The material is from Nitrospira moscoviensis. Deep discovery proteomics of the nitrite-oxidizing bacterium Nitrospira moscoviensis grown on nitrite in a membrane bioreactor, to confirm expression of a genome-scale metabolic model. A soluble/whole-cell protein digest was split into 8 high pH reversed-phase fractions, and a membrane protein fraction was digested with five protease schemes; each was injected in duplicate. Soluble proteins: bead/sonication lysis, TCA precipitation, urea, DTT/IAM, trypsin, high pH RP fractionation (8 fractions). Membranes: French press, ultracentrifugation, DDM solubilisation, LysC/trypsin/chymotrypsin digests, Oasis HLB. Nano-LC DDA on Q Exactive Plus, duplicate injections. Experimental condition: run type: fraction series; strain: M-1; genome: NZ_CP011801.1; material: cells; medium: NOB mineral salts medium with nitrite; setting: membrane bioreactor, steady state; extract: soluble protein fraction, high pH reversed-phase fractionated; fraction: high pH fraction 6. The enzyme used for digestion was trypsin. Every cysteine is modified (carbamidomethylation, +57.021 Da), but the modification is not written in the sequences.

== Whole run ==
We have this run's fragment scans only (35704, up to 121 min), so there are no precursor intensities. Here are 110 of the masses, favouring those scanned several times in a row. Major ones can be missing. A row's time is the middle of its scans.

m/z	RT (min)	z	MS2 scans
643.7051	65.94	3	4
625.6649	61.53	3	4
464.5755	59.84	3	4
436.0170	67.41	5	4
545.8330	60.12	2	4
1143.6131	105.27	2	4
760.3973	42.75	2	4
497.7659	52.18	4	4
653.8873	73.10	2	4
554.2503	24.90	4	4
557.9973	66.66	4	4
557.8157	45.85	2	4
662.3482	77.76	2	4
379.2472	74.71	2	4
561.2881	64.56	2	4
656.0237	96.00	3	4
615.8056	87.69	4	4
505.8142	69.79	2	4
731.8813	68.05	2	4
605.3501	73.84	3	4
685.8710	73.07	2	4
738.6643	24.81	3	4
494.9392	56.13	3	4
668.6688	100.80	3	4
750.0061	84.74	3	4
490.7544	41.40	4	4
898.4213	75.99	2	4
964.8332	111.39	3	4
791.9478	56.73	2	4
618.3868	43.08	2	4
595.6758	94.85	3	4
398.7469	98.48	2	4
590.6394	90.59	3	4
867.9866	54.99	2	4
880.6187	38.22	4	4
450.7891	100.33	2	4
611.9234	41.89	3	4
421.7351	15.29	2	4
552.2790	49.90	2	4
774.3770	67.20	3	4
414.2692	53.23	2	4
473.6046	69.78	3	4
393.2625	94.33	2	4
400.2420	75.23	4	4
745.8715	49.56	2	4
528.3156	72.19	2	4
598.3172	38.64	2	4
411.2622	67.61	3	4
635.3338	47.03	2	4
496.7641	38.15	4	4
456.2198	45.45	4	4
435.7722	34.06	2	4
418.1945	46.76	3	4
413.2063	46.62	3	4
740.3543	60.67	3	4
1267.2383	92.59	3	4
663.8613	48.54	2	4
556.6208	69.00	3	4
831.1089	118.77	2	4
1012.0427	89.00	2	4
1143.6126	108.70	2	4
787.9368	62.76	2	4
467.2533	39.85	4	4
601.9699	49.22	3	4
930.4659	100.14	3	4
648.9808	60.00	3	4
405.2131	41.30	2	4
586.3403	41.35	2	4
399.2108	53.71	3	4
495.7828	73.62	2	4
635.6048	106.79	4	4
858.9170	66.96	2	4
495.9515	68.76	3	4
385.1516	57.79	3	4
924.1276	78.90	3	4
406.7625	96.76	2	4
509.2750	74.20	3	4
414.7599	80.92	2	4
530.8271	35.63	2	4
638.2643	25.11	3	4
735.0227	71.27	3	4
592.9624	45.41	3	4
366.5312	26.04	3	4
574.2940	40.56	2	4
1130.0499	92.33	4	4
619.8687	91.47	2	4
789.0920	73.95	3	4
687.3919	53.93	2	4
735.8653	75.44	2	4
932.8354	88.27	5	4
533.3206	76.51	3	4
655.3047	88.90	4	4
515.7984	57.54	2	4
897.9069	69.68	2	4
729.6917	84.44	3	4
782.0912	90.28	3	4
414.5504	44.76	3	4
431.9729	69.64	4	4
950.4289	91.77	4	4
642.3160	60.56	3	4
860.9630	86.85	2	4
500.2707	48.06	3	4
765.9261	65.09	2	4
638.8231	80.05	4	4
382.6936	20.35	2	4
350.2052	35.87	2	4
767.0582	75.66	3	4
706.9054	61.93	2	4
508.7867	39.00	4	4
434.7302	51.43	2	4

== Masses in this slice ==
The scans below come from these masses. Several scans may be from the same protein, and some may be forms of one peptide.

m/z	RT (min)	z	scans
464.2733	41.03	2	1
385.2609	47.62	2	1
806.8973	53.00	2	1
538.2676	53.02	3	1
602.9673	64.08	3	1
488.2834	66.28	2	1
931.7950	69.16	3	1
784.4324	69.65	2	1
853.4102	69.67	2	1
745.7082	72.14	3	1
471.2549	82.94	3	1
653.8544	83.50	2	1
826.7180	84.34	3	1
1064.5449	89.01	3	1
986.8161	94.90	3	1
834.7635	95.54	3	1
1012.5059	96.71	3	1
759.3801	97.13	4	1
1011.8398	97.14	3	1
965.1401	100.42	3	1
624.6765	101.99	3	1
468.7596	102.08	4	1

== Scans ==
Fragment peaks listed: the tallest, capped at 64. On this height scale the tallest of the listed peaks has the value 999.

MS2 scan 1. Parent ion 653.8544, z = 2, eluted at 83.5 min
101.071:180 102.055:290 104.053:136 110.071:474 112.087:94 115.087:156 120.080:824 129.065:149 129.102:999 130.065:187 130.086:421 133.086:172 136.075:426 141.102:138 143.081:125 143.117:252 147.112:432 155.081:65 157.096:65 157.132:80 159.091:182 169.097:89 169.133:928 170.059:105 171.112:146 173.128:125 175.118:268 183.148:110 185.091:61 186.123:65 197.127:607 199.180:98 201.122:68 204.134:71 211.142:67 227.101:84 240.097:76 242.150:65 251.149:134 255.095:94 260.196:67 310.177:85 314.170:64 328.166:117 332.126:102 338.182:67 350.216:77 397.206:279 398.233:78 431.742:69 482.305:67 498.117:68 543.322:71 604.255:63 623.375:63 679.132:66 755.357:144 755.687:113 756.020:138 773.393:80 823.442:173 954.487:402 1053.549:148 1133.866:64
Peptide call: GVPVMAELLSYK, probability 0.99
Source protein: HEAT repeat domain-containing protein (NITMOv2_3656, A0A0K2GGG0)
Interpreted peaks: 102.055 = immonium E; 104.053 = immonium M; 129.102 = a2; 130.086 = y1-NH3; 136.075 = immonium Y; 147.112 = y1; 157.096 = b2; 310.177 = y2; 314.170 = AEL internal; 328.166 = PVM internal; 332.126 = MAE internal; 397.206 = y3; 623.375 = y5; 823.442 = y7; 954.487 = y8; 1053.549 = y9

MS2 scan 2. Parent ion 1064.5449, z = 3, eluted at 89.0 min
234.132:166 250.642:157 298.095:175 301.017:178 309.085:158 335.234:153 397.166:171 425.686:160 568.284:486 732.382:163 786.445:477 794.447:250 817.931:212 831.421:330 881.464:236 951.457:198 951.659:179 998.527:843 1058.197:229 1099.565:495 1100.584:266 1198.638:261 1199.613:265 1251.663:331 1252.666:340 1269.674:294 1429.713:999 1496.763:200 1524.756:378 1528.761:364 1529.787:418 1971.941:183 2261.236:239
Peptide call: RAQPDLILTQDLCHVCAVTPDQLAEAVR with an M+2 precursor, probability 0.90
Source protein: ABC-type transport system periplasmic binding protein (NITMOv2_1427, A0A0K2GAE3)
Interpreted peaks: 298.095 = CH internal; 397.166 = CHV internal; 568.284 = b5; 786.445 = y7; 794.447 = b7; 831.421 = b14 2+; 998.527 = y9; 1058.197 = precursor-NH3 3+; 1099.565 = y10; 1198.638 = y11; 1251.663 = b11; 1252.666 = y12-NH3; 1269.674 = y12; 1429.713 = y13; 1524.756 = b13; 1528.761 = y14

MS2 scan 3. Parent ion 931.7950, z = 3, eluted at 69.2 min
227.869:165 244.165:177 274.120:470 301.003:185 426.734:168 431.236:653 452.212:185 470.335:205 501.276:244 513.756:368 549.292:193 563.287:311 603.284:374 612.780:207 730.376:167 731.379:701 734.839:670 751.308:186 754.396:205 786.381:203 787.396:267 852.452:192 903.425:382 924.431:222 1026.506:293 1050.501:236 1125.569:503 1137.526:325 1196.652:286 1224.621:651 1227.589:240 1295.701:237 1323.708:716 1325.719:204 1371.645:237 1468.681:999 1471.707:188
Peptide call: LCPVGREDVVVVPFSSFGDKGDQGAR with an M+2 precursor, probability 0.99
Source protein: Lipoprotein (NITMOv2_1259, A0A0K2GAQ7)
Interpreted peaks: 274.120 = b2; 431.236 = y4; 452.212 = y9 2+; 513.756 = b9 2+; 563.287 = b10 2+; 603.284 = y6; 612.780 = y12 2+; 731.379 = y7; 734.839 = y14 2+; 903.425 = y9; 1026.506 = b9; 1050.501 = y10; 1125.569 = b10; 1137.526 = y11; 1196.652 = a11; 1224.621 = b11; 1323.708 = b12; 1371.645 = y13; 1468.681 = y14

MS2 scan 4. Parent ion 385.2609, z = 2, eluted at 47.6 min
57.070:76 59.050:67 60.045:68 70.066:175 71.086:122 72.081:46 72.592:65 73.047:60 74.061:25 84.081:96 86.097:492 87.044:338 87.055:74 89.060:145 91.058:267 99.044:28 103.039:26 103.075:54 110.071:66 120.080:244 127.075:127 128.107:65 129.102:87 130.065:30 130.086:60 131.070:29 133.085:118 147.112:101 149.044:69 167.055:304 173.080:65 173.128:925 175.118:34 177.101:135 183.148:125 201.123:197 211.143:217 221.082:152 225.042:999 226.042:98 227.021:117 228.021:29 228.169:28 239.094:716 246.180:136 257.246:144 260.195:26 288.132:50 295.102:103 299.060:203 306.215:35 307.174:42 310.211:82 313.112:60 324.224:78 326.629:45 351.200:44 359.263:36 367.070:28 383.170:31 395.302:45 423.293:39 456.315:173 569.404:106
Peptide call: SILPLVK, probability 0.98
Source protein: HEAT repeat domain-containing protein (NITMOv2_3656, A0A0K2GGG0)
Interpreted peaks: 60.045 = a1; 70.066 = immonium P; 72.081 = immonium V; 84.081 = immonium K-NH3; 86.097 = immonium L/I; 129.102 = y1-H2O; 130.086 = y1-NH3; 147.112 = y1; 173.128 = a2; 201.123 = b2; 228.169 = y2-H2O; 246.180 = y2; 310.211 = PLV internal; 324.224 = ILP internal; 359.263 = y3; 423.293 = LPLV internal; 456.315 = y4; 569.404 = y5

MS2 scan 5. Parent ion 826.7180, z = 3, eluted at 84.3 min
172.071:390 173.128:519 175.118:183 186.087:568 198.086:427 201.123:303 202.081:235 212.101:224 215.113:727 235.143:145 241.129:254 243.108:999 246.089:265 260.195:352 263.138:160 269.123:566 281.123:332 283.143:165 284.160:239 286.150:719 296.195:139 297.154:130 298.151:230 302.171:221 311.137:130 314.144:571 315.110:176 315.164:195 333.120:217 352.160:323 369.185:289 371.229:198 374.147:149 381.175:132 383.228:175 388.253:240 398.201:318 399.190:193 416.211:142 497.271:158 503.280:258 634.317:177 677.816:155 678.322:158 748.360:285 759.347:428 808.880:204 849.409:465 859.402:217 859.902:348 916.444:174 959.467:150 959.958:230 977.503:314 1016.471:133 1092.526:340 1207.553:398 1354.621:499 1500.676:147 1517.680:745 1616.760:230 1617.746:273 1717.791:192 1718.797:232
Peptide call: unknown
Several fragments fit a peptide of similar m/z: AGGGAMNSLTVYFDDKTNMDQLK [z=3] - 186.087 = b3; 243.108 = b4; 260.195 = y2; 314.144 = b5; 388.253 = y3; 503.280 = y4; 759.347 = b9; 849.409 = y7; 959.467 = b11; 977.503 = y8; 1616.760 = y13

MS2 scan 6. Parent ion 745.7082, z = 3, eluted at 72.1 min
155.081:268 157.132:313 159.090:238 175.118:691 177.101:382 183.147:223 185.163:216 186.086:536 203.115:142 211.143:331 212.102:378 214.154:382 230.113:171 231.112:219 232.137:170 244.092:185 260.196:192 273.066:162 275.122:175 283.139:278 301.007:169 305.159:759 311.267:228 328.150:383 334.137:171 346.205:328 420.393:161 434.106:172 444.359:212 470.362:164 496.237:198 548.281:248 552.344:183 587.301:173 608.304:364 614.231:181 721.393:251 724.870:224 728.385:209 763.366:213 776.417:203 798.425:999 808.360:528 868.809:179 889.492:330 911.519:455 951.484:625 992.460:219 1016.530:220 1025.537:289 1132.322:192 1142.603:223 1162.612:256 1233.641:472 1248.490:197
Peptide call: GAGFPGEGTNLAHNLPLMANPR with an M+1 precursor, probability 0.90
Source protein: D-xylulose 5-phosphate/D-fructose 6-phosphate phosphoketolase (NITMOv2_3892, A0A0K2GHE8)
Interpreted peaks: 175.118 = y1; 186.086 = b3; 244.092 = GEG internal; 283.139 = ANP internal; 798.425 = y7; 911.519 = y8; 951.484 = y18 2+; 1162.612 = y10; 1233.641 = y11

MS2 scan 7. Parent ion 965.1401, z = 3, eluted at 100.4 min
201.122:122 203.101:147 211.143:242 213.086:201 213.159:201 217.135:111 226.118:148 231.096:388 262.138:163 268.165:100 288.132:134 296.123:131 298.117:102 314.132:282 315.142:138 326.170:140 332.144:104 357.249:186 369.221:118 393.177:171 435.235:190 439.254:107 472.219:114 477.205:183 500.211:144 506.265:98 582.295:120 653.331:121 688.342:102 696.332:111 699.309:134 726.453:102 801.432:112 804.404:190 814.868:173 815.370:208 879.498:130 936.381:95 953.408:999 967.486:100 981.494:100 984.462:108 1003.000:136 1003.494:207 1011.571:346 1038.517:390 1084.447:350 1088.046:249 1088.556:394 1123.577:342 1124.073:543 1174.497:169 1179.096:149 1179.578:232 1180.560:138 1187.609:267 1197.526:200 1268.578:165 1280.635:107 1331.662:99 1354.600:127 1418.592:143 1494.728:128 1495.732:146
Peptide call: ETTWQAVAAARPDILAIMPCGYSVDR with an M+2 precursor, probability 0.99
Source protein: ABC-type transport system periplasmic binding protein (NITMOv2_1427, A0A0K2GAE3)
Interpreted peaks: 203.101 = a2; 213.086 = b2-H2O; 231.096 = b2; 288.132 = TW internal; 314.132 = b3-H2O; 315.142 = WQ internal; 326.170 = PDI internal; 332.144 = b3; 439.254 = PDIL internal; 477.205 = y8 2+; 500.211 = b4-H2O; 696.332 = y6; 699.309 = b6-H2O; 936.381 = y8-NH3; 953.408 = y8; 967.486 = y17 2+; 1003.000 = y18 2+; 1003.494 = y18 2+ iso1; 1038.517 = y19 2+; 1084.447 = y9; 1088.046 = y20 2+; 1088.556 = y20 2+ iso1; 1123.577 = y21 2+; 1124.073 = y21 2+ iso1; 1179.096 = y22-NH3 2+; 1187.609 = y22 2+; 1197.526 = y10; 1268.578 = y11; 1280.635 = y23 2+; 1494.728 = y13; 1495.732 = y13 iso1

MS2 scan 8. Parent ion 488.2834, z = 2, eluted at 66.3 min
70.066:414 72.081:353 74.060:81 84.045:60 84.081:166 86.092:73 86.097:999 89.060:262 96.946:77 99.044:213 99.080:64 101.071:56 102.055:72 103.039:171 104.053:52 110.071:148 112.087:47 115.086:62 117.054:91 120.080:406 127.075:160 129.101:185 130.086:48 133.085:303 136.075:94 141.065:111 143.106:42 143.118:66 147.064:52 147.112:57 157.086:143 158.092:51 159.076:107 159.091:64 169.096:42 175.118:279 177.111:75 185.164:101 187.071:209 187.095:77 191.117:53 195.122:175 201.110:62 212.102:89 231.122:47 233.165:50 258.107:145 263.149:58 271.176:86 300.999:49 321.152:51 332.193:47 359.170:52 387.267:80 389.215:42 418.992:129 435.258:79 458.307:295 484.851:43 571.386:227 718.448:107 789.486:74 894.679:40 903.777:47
Peptide call: ADAFLAVLR, probability 0.99
Source protein: HPr kinase (NITMOv2_2455, A0A0K2GD44)
Interpreted peaks: 72.081 = immonium V; 86.097 = immonium L/I; 112.087 = immonium R-NH3; 120.080 = immonium F; 158.092 = y1-NH3; 159.076 = a2; 175.118 = y1; 187.071 = b2; 258.107 = b3; 271.176 = y2-NH3; 332.193 = AFL internal; 387.267 = y3; 458.307 = y4; 571.386 = y5; 718.448 = y6; 789.486 = y7

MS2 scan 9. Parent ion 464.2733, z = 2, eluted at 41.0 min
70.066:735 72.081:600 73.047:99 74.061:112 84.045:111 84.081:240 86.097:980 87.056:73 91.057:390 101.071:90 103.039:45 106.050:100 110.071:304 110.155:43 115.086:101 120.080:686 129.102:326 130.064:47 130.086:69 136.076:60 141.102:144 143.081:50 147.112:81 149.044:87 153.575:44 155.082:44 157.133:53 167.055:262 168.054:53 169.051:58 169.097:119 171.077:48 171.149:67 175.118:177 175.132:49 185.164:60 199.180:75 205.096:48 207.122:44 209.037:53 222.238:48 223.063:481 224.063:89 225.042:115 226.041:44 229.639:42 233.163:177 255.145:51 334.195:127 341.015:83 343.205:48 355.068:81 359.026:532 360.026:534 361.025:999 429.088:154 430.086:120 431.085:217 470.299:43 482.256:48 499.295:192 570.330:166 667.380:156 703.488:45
Peptide call: LFPAGVAPR, probability 0.75
Source protein: D-xylulose 5-phosphate/D-fructose 6-phosphate phosphoketolase (NITMOv2_3892, A0A0K2GHE8), if the peptide is right
Interpreted peaks: 70.066 = immonium P; 72.081 = immonium V; 86.097 = immonium L/I; 120.080 = immonium F; 175.118 = y1; 233.163 = a2; 255.145 = y2-NH3; 334.195 = y7 2+; 343.205 = y3; 499.295 = y5; 570.330 = y6; 667.380 = y7

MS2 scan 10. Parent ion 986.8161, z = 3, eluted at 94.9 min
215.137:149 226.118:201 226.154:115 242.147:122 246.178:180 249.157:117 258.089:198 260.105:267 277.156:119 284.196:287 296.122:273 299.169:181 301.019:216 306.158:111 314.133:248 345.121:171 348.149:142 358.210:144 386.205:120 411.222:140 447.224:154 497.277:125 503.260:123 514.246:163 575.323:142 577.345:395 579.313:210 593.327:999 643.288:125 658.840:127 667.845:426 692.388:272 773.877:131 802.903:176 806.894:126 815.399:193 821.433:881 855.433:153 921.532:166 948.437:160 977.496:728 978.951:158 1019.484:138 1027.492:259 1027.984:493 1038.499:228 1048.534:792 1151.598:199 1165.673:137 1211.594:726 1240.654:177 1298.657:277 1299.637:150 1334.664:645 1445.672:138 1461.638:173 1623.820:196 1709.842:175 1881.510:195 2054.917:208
Peptide call: GLIAGSYLEPCSPQWFDDSKIPSYVK with an M+1 precursor, probability 0.90
Source protein: Lipoprotein (NITMOv2_1259, A0A0K2GAQ7)
Interpreted peaks: 242.147 = IAG internal; 246.178 = y2; 284.196 = b3; 345.121 = PCS internal; 447.224 = PSYV internal; 575.323 = y5-H2O; 593.327 = y5; 806.894 = y13 2+; 855.433 = y14 2+; 921.532 = y8; 978.951 = y16 2+; 1027.492 = y17 2+; 1151.598 = y10; 1298.657 = y11; 1709.842 = y14

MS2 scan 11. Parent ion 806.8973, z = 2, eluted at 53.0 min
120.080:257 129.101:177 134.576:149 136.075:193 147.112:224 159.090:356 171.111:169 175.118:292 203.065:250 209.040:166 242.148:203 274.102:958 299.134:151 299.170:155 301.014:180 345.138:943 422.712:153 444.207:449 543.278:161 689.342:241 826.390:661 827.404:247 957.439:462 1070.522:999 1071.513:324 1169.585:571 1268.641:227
Peptide call: SDAAVVLMHMQGTPR, probability 0.99
Source protein: Dihydropteroate synthase (folP, A0A0K2GB58)
Interpreted peaks: 171.111 = AV internal; 175.118 = y1; 203.065 = b2; 242.148 = AAV internal; 274.102 = b3; 345.138 = b4; 444.207 = b5; 543.278 = b6; 689.342 = y6; 826.390 = y7; 957.439 = y8; 1070.522 = y9; 1169.585 = y10; 1268.641 = y11

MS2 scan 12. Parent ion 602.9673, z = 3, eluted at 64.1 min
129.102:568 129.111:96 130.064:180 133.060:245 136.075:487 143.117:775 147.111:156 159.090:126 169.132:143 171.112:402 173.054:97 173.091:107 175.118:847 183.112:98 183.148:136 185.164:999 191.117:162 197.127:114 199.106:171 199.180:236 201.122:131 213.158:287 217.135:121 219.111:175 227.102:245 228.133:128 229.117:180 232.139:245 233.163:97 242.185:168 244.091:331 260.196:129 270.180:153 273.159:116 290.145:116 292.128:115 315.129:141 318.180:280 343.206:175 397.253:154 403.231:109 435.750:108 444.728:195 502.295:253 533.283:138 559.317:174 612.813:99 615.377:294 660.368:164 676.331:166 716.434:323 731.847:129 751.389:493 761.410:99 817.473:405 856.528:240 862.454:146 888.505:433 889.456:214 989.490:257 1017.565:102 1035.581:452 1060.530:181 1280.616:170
Peptide call: VLDQAGYATHFAMLNR, probability 0.99
Source protein: Arsenite methyltransferase (NITMOv2_4157, A0A0K2GIU5)
Interpreted peaks: 136.075 = immonium Y; 175.118 = y1; 185.164 = a2; 213.158 = b2; 292.128 = AGY internal; 315.129 = DQA internal; 444.728 = y7 2+; 533.283 = y4; 676.331 = y12 2+; 731.847 = y13-NH3 2+; 751.389 = y6; 989.490 = y8; 1060.530 = y9; 1280.616 = y11
Probable co-eluting peptide: AVFATTLVIDR [z=2] - 171.112 = b2; 290.145 = y2; 318.180 = b3; 403.231 = y3; 502.295 = y4; 615.377 = y5; 817.473 = y7; 1035.581 = y9

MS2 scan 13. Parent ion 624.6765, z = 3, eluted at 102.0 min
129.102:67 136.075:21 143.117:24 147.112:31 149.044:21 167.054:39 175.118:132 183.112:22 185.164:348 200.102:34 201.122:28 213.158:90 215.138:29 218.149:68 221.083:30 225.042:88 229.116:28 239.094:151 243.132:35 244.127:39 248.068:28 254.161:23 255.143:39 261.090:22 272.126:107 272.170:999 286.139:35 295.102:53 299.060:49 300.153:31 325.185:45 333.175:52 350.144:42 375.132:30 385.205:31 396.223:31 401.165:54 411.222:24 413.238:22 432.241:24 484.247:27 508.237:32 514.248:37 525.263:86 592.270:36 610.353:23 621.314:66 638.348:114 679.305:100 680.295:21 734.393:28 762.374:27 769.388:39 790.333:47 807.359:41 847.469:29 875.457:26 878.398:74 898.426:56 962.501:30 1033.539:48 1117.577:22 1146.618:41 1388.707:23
Peptide call: LVDGVELLADILHPDPR, probability 0.99
Source protein: ABC-type transport system periplasmic binding protein (NITMOv2_1427, A0A0K2GAE3)
Interpreted peaks: 175.118 = y1; 185.164 = a2; 201.122 = VE-CO internal; 213.158 = b2; 215.138 = EL-CO internal; 229.116 = VE internal; 243.132 = EL internal; 254.161 = y2-H2O; 255.143 = y2-NH3; 272.170 = y2; 286.139 = GVE internal; 300.153 = LAD internal; 350.144 = HPD internal; 385.205 = b4; 401.165 = DGVE internal; 413.238 = LLAD internal; 484.247 = y4; 621.314 = y5; 734.393 = y6; 847.469 = y7; 962.501 = y8; 1033.539 = y9; 1146.618 = y10
Probable co-eluting peptide: NPLAELMEVAQSCVDAK [z=3] - 147.112 = y1; 218.149 = y2; 325.185 = b3; 333.175 = y3; 396.223 = b4; 432.241 = y4; 525.263 = b5; 592.270 = y5; 638.348 = b6; 679.305 = y6; 769.388 = b7; 807.359 = y7; 878.398 = y8; 898.426 = b8

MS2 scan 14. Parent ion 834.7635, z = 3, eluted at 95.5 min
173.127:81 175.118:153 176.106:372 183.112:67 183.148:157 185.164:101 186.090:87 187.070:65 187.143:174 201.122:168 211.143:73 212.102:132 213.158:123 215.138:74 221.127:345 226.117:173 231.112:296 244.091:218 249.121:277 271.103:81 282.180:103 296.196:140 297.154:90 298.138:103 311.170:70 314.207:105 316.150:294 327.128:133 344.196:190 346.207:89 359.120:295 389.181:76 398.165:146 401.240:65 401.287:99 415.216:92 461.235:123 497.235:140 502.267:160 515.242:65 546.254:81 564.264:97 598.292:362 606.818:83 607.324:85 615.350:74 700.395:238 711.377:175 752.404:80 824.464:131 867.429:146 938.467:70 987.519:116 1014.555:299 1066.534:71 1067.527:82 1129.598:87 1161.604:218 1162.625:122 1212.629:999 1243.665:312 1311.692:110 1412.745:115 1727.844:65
Peptide call: FTISDIVADQTVPQYLIHDAQK, probability 0.99
Source protein: Arsenite methyltransferase (NITMOv2_4157, A0A0K2GIU5)
Interpreted peaks: 221.127 = a2; 231.112 = b2-H2O; 249.121 = b2; 298.138 = ISD-H2O internal; 316.150 = ISD internal; 344.196 = b3-H2O; 346.207 = y3; 389.181 = PQY internal; 415.216 = SDIV internal; 461.235 = y4; 502.267 = PQYL internal; 546.254 = b5-H2O; 564.264 = b5; 598.292 = y5; 606.818 = y10 2+; 607.324 = y10 2+ iso1; 615.350 = PQYLI internal; 711.377 = y6; 752.404 = PQYLIH internal; 824.464 = y7; 987.519 = y8; 1212.629 = y10; 1311.692 = y11; 1412.745 = y12

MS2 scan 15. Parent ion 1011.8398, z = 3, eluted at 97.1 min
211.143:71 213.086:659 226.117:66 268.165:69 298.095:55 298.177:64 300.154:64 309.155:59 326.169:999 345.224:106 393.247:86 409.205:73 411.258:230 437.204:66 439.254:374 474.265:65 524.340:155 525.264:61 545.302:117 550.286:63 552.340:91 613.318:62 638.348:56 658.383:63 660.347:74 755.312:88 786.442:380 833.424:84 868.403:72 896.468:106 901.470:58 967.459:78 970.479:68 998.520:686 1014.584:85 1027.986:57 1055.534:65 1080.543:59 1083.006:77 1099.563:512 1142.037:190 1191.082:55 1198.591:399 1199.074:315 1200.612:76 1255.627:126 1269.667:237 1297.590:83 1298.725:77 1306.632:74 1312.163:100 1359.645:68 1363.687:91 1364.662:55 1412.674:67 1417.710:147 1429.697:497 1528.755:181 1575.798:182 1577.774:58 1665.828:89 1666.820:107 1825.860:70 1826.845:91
Peptide call: AQPDLILTQDLCHVCAVTPDQLAEAVR, probability 0.99
Source protein: ABC-type transport system periplasmic binding protein (NITMOv2_1427, A0A0K2GAE3)
Interpreted peaks: 213.086 = PD internal; 226.117 = QP internal; 298.095 = CH internal; 298.177 = VTP internal; 326.169 = PDL internal; 345.224 = y3; 439.254 = PDLI internal; 474.265 = y4; 525.264 = b5; 545.302 = y5; 550.286 = y10 2+; 552.340 = PDLIL internal; 638.348 = b6; 658.383 = y6; 786.442 = y7; 833.424 = y15 2+; 901.470 = y8; 998.520 = y9; 1083.006 = y19-NH3 2+; 1099.563 = y10; 1142.037 = y20 2+; 1198.591 = y21 2+; 1269.667 = y12; 1412.674 = y13-NH3; 1417.710 = y25 2+; 1429.697 = y13; 1528.755 = y14; 1665.828 = y15; 1666.820 = y15 iso1; 1825.860 = y16
Probable co-eluting peptide: EVAIEALGQVGSPAVETLLK [z=2] - 300.154 = b3; 613.318 = b6; 1014.584 = y10; 1298.725 = y13

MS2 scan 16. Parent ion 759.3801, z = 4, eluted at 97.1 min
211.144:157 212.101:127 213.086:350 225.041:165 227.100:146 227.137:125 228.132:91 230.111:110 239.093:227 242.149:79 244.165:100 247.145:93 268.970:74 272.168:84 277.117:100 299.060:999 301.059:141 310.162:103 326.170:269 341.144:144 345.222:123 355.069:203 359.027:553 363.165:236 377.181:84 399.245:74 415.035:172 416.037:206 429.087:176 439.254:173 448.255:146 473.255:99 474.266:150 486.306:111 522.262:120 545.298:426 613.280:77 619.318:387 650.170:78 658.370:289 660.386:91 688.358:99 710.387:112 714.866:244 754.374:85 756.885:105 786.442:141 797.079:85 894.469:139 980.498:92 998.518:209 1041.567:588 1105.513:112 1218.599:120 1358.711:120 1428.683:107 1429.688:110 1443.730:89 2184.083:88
Peptide call: AQPDLILTQDLCHVCAVTPDQLAEAVR with an M+1 precursor, probability 0.60
Source protein: ABC-type transport system periplasmic binding protein (NITMOv2_1427, A0A0K2GAE3), if the peptide is right
Interpreted peaks: 345.222 = y3; 474.266 = y4; 545.298 = y5; 786.442 = y7; 980.498 = y9-H2O; 998.518 = y9; 1429.688 = y13

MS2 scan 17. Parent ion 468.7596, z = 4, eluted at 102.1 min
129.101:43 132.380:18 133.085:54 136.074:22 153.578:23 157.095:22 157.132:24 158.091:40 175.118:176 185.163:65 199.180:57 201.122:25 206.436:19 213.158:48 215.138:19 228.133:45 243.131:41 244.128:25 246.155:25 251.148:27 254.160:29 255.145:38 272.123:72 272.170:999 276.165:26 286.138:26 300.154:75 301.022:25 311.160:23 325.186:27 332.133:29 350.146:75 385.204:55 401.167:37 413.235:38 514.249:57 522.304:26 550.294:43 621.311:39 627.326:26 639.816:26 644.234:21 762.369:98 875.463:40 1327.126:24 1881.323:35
The same neutral mass as scan 13, at another charge and at about the same time. Recurring here: that scan's b2, b4, y1, y2 and y5.
Peptide call: LVDGVELLADILHPDPR, probability 0.90
Source protein: ABC-type transport system periplasmic binding protein (NITMOv2_1427, A0A0K2GAE3)
Interpreted peaks: 129.101 = GV-CO internal; 157.095 = GV internal; 158.091 = y1-NH3; 175.118 = y1; 185.163 = a2; 213.158 = b2; 215.138 = EL-CO internal; 243.131 = EL internal; 251.148 = LH internal; 254.160 = y2-H2O; 255.145 = y2-NH3; 272.123 = VDG internal; 272.170 = y2; 286.138 = GVE internal; 300.154 = LAD internal; 311.160 = y5 2+; 350.146 = HPD internal; 385.204 = b4; 401.167 = DGVE internal; 413.235 = LLAD internal; 621.311 = y5

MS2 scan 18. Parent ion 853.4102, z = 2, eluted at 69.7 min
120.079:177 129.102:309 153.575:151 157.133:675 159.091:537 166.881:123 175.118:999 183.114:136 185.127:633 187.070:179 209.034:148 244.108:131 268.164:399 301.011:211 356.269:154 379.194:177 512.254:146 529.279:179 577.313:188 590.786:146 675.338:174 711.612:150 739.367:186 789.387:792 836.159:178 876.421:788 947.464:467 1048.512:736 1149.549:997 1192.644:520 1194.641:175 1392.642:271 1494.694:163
Peptide call: ALEGWTTASPMTAVDR, probability 0.99
Source protein: D-xylulose 5-phosphate/D-fructose 6-phosphate phosphoketolase (NITMOv2_3892, A0A0K2GHE8)
Interpreted peaks: 157.133 = a2; 159.091 = immonium W; 175.118 = y1; 185.127 = b2; 187.070 = EG internal; 244.108 = GW internal; 789.387 = y7; 876.421 = y8; 947.464 = y9; 1048.512 = y10; 1149.549 = y11; 1392.642 = y13

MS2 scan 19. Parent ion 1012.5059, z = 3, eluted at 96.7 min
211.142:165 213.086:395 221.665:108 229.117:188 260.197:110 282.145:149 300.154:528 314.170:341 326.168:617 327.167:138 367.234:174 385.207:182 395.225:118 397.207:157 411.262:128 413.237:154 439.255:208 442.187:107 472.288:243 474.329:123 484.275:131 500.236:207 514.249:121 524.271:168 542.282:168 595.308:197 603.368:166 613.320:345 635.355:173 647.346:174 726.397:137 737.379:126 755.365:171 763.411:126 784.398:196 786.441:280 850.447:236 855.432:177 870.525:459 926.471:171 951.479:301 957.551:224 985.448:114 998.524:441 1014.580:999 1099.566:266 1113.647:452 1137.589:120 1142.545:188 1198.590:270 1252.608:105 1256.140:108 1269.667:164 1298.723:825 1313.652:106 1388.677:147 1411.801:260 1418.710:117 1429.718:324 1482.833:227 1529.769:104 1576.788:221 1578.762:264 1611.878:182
Peptide call: M(+15.99)VPIAESEGAPFVLPTQDSVTSGAYPLSR, probability 0.80
Interpreted peaks: 472.288 = y4; 635.355 = y5; 763.411 = y7; 850.447 = y8; 951.479 = y9; 1137.589 = y11; 1252.608 = y12; 1578.762 = y15

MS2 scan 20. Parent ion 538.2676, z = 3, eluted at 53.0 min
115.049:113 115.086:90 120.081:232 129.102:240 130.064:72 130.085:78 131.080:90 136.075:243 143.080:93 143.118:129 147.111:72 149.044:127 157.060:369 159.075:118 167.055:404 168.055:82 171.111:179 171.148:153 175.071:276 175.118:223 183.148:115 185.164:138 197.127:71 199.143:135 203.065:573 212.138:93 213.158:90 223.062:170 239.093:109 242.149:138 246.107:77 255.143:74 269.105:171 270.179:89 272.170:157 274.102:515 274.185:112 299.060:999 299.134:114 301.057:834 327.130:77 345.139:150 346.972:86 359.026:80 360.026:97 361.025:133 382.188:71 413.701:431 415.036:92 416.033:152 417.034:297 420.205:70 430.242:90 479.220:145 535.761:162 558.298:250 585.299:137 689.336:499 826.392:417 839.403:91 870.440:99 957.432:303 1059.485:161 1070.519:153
The same neutral mass as scan 11, in a different charge state and at about the same time. Recurring here: scan 11's b2, b3, b4, y1, y6, y7, y8 and y9.
Peptide call: SDAAVVLMHMQGTPR, probability 0.99
Source protein: Dihydropteroate synthase (folP, A0A0K2GB58)
Interpreted peaks: 175.071 = a2; 175.118 = y1; 203.065 = b2; 242.149 = AAV internal; 246.107 = a3; 255.143 = y2-NH3; 270.179 = AVV internal; 272.170 = y2; 274.102 = b3; 327.130 = b4-H2O; 345.139 = b4; 382.188 = LMH internal; 413.701 = y7 2+; 430.242 = y4; 479.220 = y8 2+; 535.761 = y9 2+; 558.298 = y5; 585.299 = y10 2+; 689.336 = y6; 826.392 = y7; 957.432 = y8; 1070.519 = y9

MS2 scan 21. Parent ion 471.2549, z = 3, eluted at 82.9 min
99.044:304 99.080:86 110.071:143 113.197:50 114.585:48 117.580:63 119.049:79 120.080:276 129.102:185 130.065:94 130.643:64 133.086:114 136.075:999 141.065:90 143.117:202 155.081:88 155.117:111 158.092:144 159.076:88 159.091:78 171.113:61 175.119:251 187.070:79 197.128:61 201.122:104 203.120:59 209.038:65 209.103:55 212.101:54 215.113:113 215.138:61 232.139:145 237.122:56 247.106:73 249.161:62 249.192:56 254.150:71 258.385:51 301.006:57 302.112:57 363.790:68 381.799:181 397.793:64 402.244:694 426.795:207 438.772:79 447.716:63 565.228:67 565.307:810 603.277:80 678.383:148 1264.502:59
Peptide call: ADIGLTYIYGIGR, probability 0.99
Source protein: Small ribosomal subunit protein uS13 (rpsM, A0A0K2G9N0)
Interpreted peaks: 136.075 = immonium Y; 143.117 = IG-CO internal; 158.092 = y1-NH3; 159.076 = a2; 171.113 = IG internal; 175.119 = y1; 187.070 = b2; 197.128 = LT-H2O internal; 215.113 = y2-NH3; 215.138 = LT internal; 232.139 = y2; 402.244 = y4; 565.307 = y5; 678.383 = y6

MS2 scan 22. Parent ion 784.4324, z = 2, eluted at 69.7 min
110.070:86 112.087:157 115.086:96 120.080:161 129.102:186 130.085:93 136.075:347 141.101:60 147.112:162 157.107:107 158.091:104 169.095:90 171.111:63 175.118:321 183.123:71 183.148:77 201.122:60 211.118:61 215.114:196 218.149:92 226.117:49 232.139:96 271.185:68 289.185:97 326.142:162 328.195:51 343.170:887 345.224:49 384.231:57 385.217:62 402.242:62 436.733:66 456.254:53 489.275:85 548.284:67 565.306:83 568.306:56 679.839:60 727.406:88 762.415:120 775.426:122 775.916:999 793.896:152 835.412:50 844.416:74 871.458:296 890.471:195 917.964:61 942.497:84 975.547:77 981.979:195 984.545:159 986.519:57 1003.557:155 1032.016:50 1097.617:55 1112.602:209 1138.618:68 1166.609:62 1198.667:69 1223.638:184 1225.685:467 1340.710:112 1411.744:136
Against scan 21, this peptide measures about 156.11 Da heavier. Shared peaks include that scan's y1, y2, y4 and y5. Shifted by that mass: that scan's b2 to 343.170 (b3 here).
Peptide call: RADIGLTYIYGIGR, probability 0.99
Source protein: Small ribosomal subunit protein uS13 (rpsM, A0A0K2G9N0)
Interpreted peaks: 112.087 = immonium R-NH3; 136.075 = immonium Y; 157.107 = y1-H2O; 158.091 = y1-NH3; 171.111 = IG internal; 175.118 = y1; 211.118 = b2-NH3; 215.114 = y2-NH3; 232.139 = y2; 326.142 = b3-NH3; 328.195 = y3-NH3; 343.170 = b3; 345.224 = y3; 384.231 = y4-H2O; 385.217 = y4-NH3; 402.242 = y4; 436.733 = b8-H2O 2+; 456.254 = b4; 548.284 = y5-NH3; 565.306 = y5; 727.406 = b7; 775.426 = precursor-H2O 2+; 775.916 = precursor-NH3 2+; 890.471 = b8; 942.497 = y8; 986.519 = b9-NH3; 1003.557 = b9; 1112.602 = y10; 1138.618 = a10; 1166.609 = b10; 1223.638 = b11; 1225.685 = y11; 1340.710 = y12; 1411.744 = y13

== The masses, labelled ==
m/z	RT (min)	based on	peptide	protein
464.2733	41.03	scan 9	LFPAGVAPR (uncertain)	D-xylulose 5-phosphate/D-fructose 6-phosphate phosphoketolase (A0A0K2GHE8), if the peptide is right
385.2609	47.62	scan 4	SILPLVK	HEAT repeat domain-containing protein (A0A0K2GGG0)
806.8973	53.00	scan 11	SDAAVVLMHMQGTPR	folP
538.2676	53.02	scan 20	SDAAVVLMHMQGTPR	folP
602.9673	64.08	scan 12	VLDQAGYATHFAMLNR	Arsenite methyltransferase (A0A0K2GIU5)
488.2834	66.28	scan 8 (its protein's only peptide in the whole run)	ADAFLAVLR	HPr kinase (A0A0K2GD44) (rests on one peptide)
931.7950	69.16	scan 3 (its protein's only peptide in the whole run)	LCPVGREDVVVVPFSSFGDKGDQGAR with an M+2 precursor	Lipoprotein (A0A0K2GAQ7) (rests on one peptide)
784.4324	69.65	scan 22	RADIGLTYIYGIGR	rpsM
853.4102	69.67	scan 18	ALEGWTTASPMTAVDR	D-xylulose 5-phosphate/D-fructose 6-phosphate phosphoketolase (A0A0K2GHE8)
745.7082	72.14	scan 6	GAGFPGEGTNLAHNLPLMANPR with an M+1 precursor	D-xylulose 5-phosphate/D-fructose 6-phosphate phosphoketolase (A0A0K2GHE8)
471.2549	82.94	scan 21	ADIGLTYIYGIGR	rpsM
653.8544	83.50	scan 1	GVPVMAELLSYK	HEAT repeat domain-containing protein (A0A0K2GGG0)
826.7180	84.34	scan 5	unlabelled	-
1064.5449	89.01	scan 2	RAQPDLILTQDLCHVCAVTPDQLAEAVR with an M+2 precursor	ABC-type transport system periplasmic binding protein (A0A0K2GAE3)
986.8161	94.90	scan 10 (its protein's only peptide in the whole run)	GLIAGSYLEPCSPQWFDDSKIPSYVK with an M+1 precursor	Lipoprotein (A0A0K2GAQ7) (rests on one peptide)
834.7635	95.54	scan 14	FTISDIVADQTVPQYLIHDAQK	Arsenite methyltransferase (A0A0K2GIU5)
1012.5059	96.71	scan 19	M(+15.99)VPIAESEGAPFVLPTQDSVTSGAYPLSR (uncertain)	-
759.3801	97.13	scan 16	AQPDLILTQDLCHVCAVTPDQLAEAVR with an M+1 precursor (uncertain)	ABC-type transport system periplasmic binding protein (A0A0K2GAE3), if the peptide is right
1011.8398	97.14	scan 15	AQPDLILTQDLCHVCAVTPDQLAEAVR	ABC-type transport system periplasmic binding protein (A0A0K2GAE3)
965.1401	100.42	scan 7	ETTWQAVAAARPDILAIMPCGYSVDR with an M+2 precursor	ABC-type transport system periplasmic binding protein (A0A0K2GAE3)
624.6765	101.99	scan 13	LVDGVELLADILHPDPR	ABC-type transport system periplasmic binding protein (A0A0K2GAE3)
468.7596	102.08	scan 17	LVDGVELLADILHPDPR	ABC-type transport system periplasmic binding protein (A0A0K2GAE3)

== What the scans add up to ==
- Scans 1 and 4: 2 peptides of HEAT repeat domain-containing protein (NITMOv2_3656, A0A0K2GGG0). These scans cover residues 264-275 and 423-429 of its 455 residues.
- Scans 2, 7, 13, 15 and 17: 4 peptides of ABC-type transport system periplasmic binding protein (NITMOv2_1427, A0A0K2GAE3). These scans cover residues 81-108, 208-233 and 274-290 of its 312 residues. Scan 16 may belong here too.
- Scans 3 and 10: 2 peptides of Lipoprotein (NITMOv2_1259, A0A0K2GAQ7). These scans cover residues 34-59 and 113-138 of its 141 residues.
- Scans 6 and 18: 2 peptides of D-xylulose 5-phosphate/D-fructose 6-phosphate phosphoketolase (NITMOv2_3892, A0A0K2GHE8). These scans cover residues 341-362 and 433-448 of its 822 residues. Scan 9 may belong here too.
- Scans 12 and 14: 2 peptides of Arsenite methyltransferase (NITMOv2_4157, A0A0K2GIU5). These scans cover residues 169-190 and 361-376 of its 395 residues.
- Scans 21 and 22: 2 peptides of Small ribosomal subunit protein uS13 (rpsM, A0A0K2G9N0). These scans cover residues 14-27 of its 130 residues.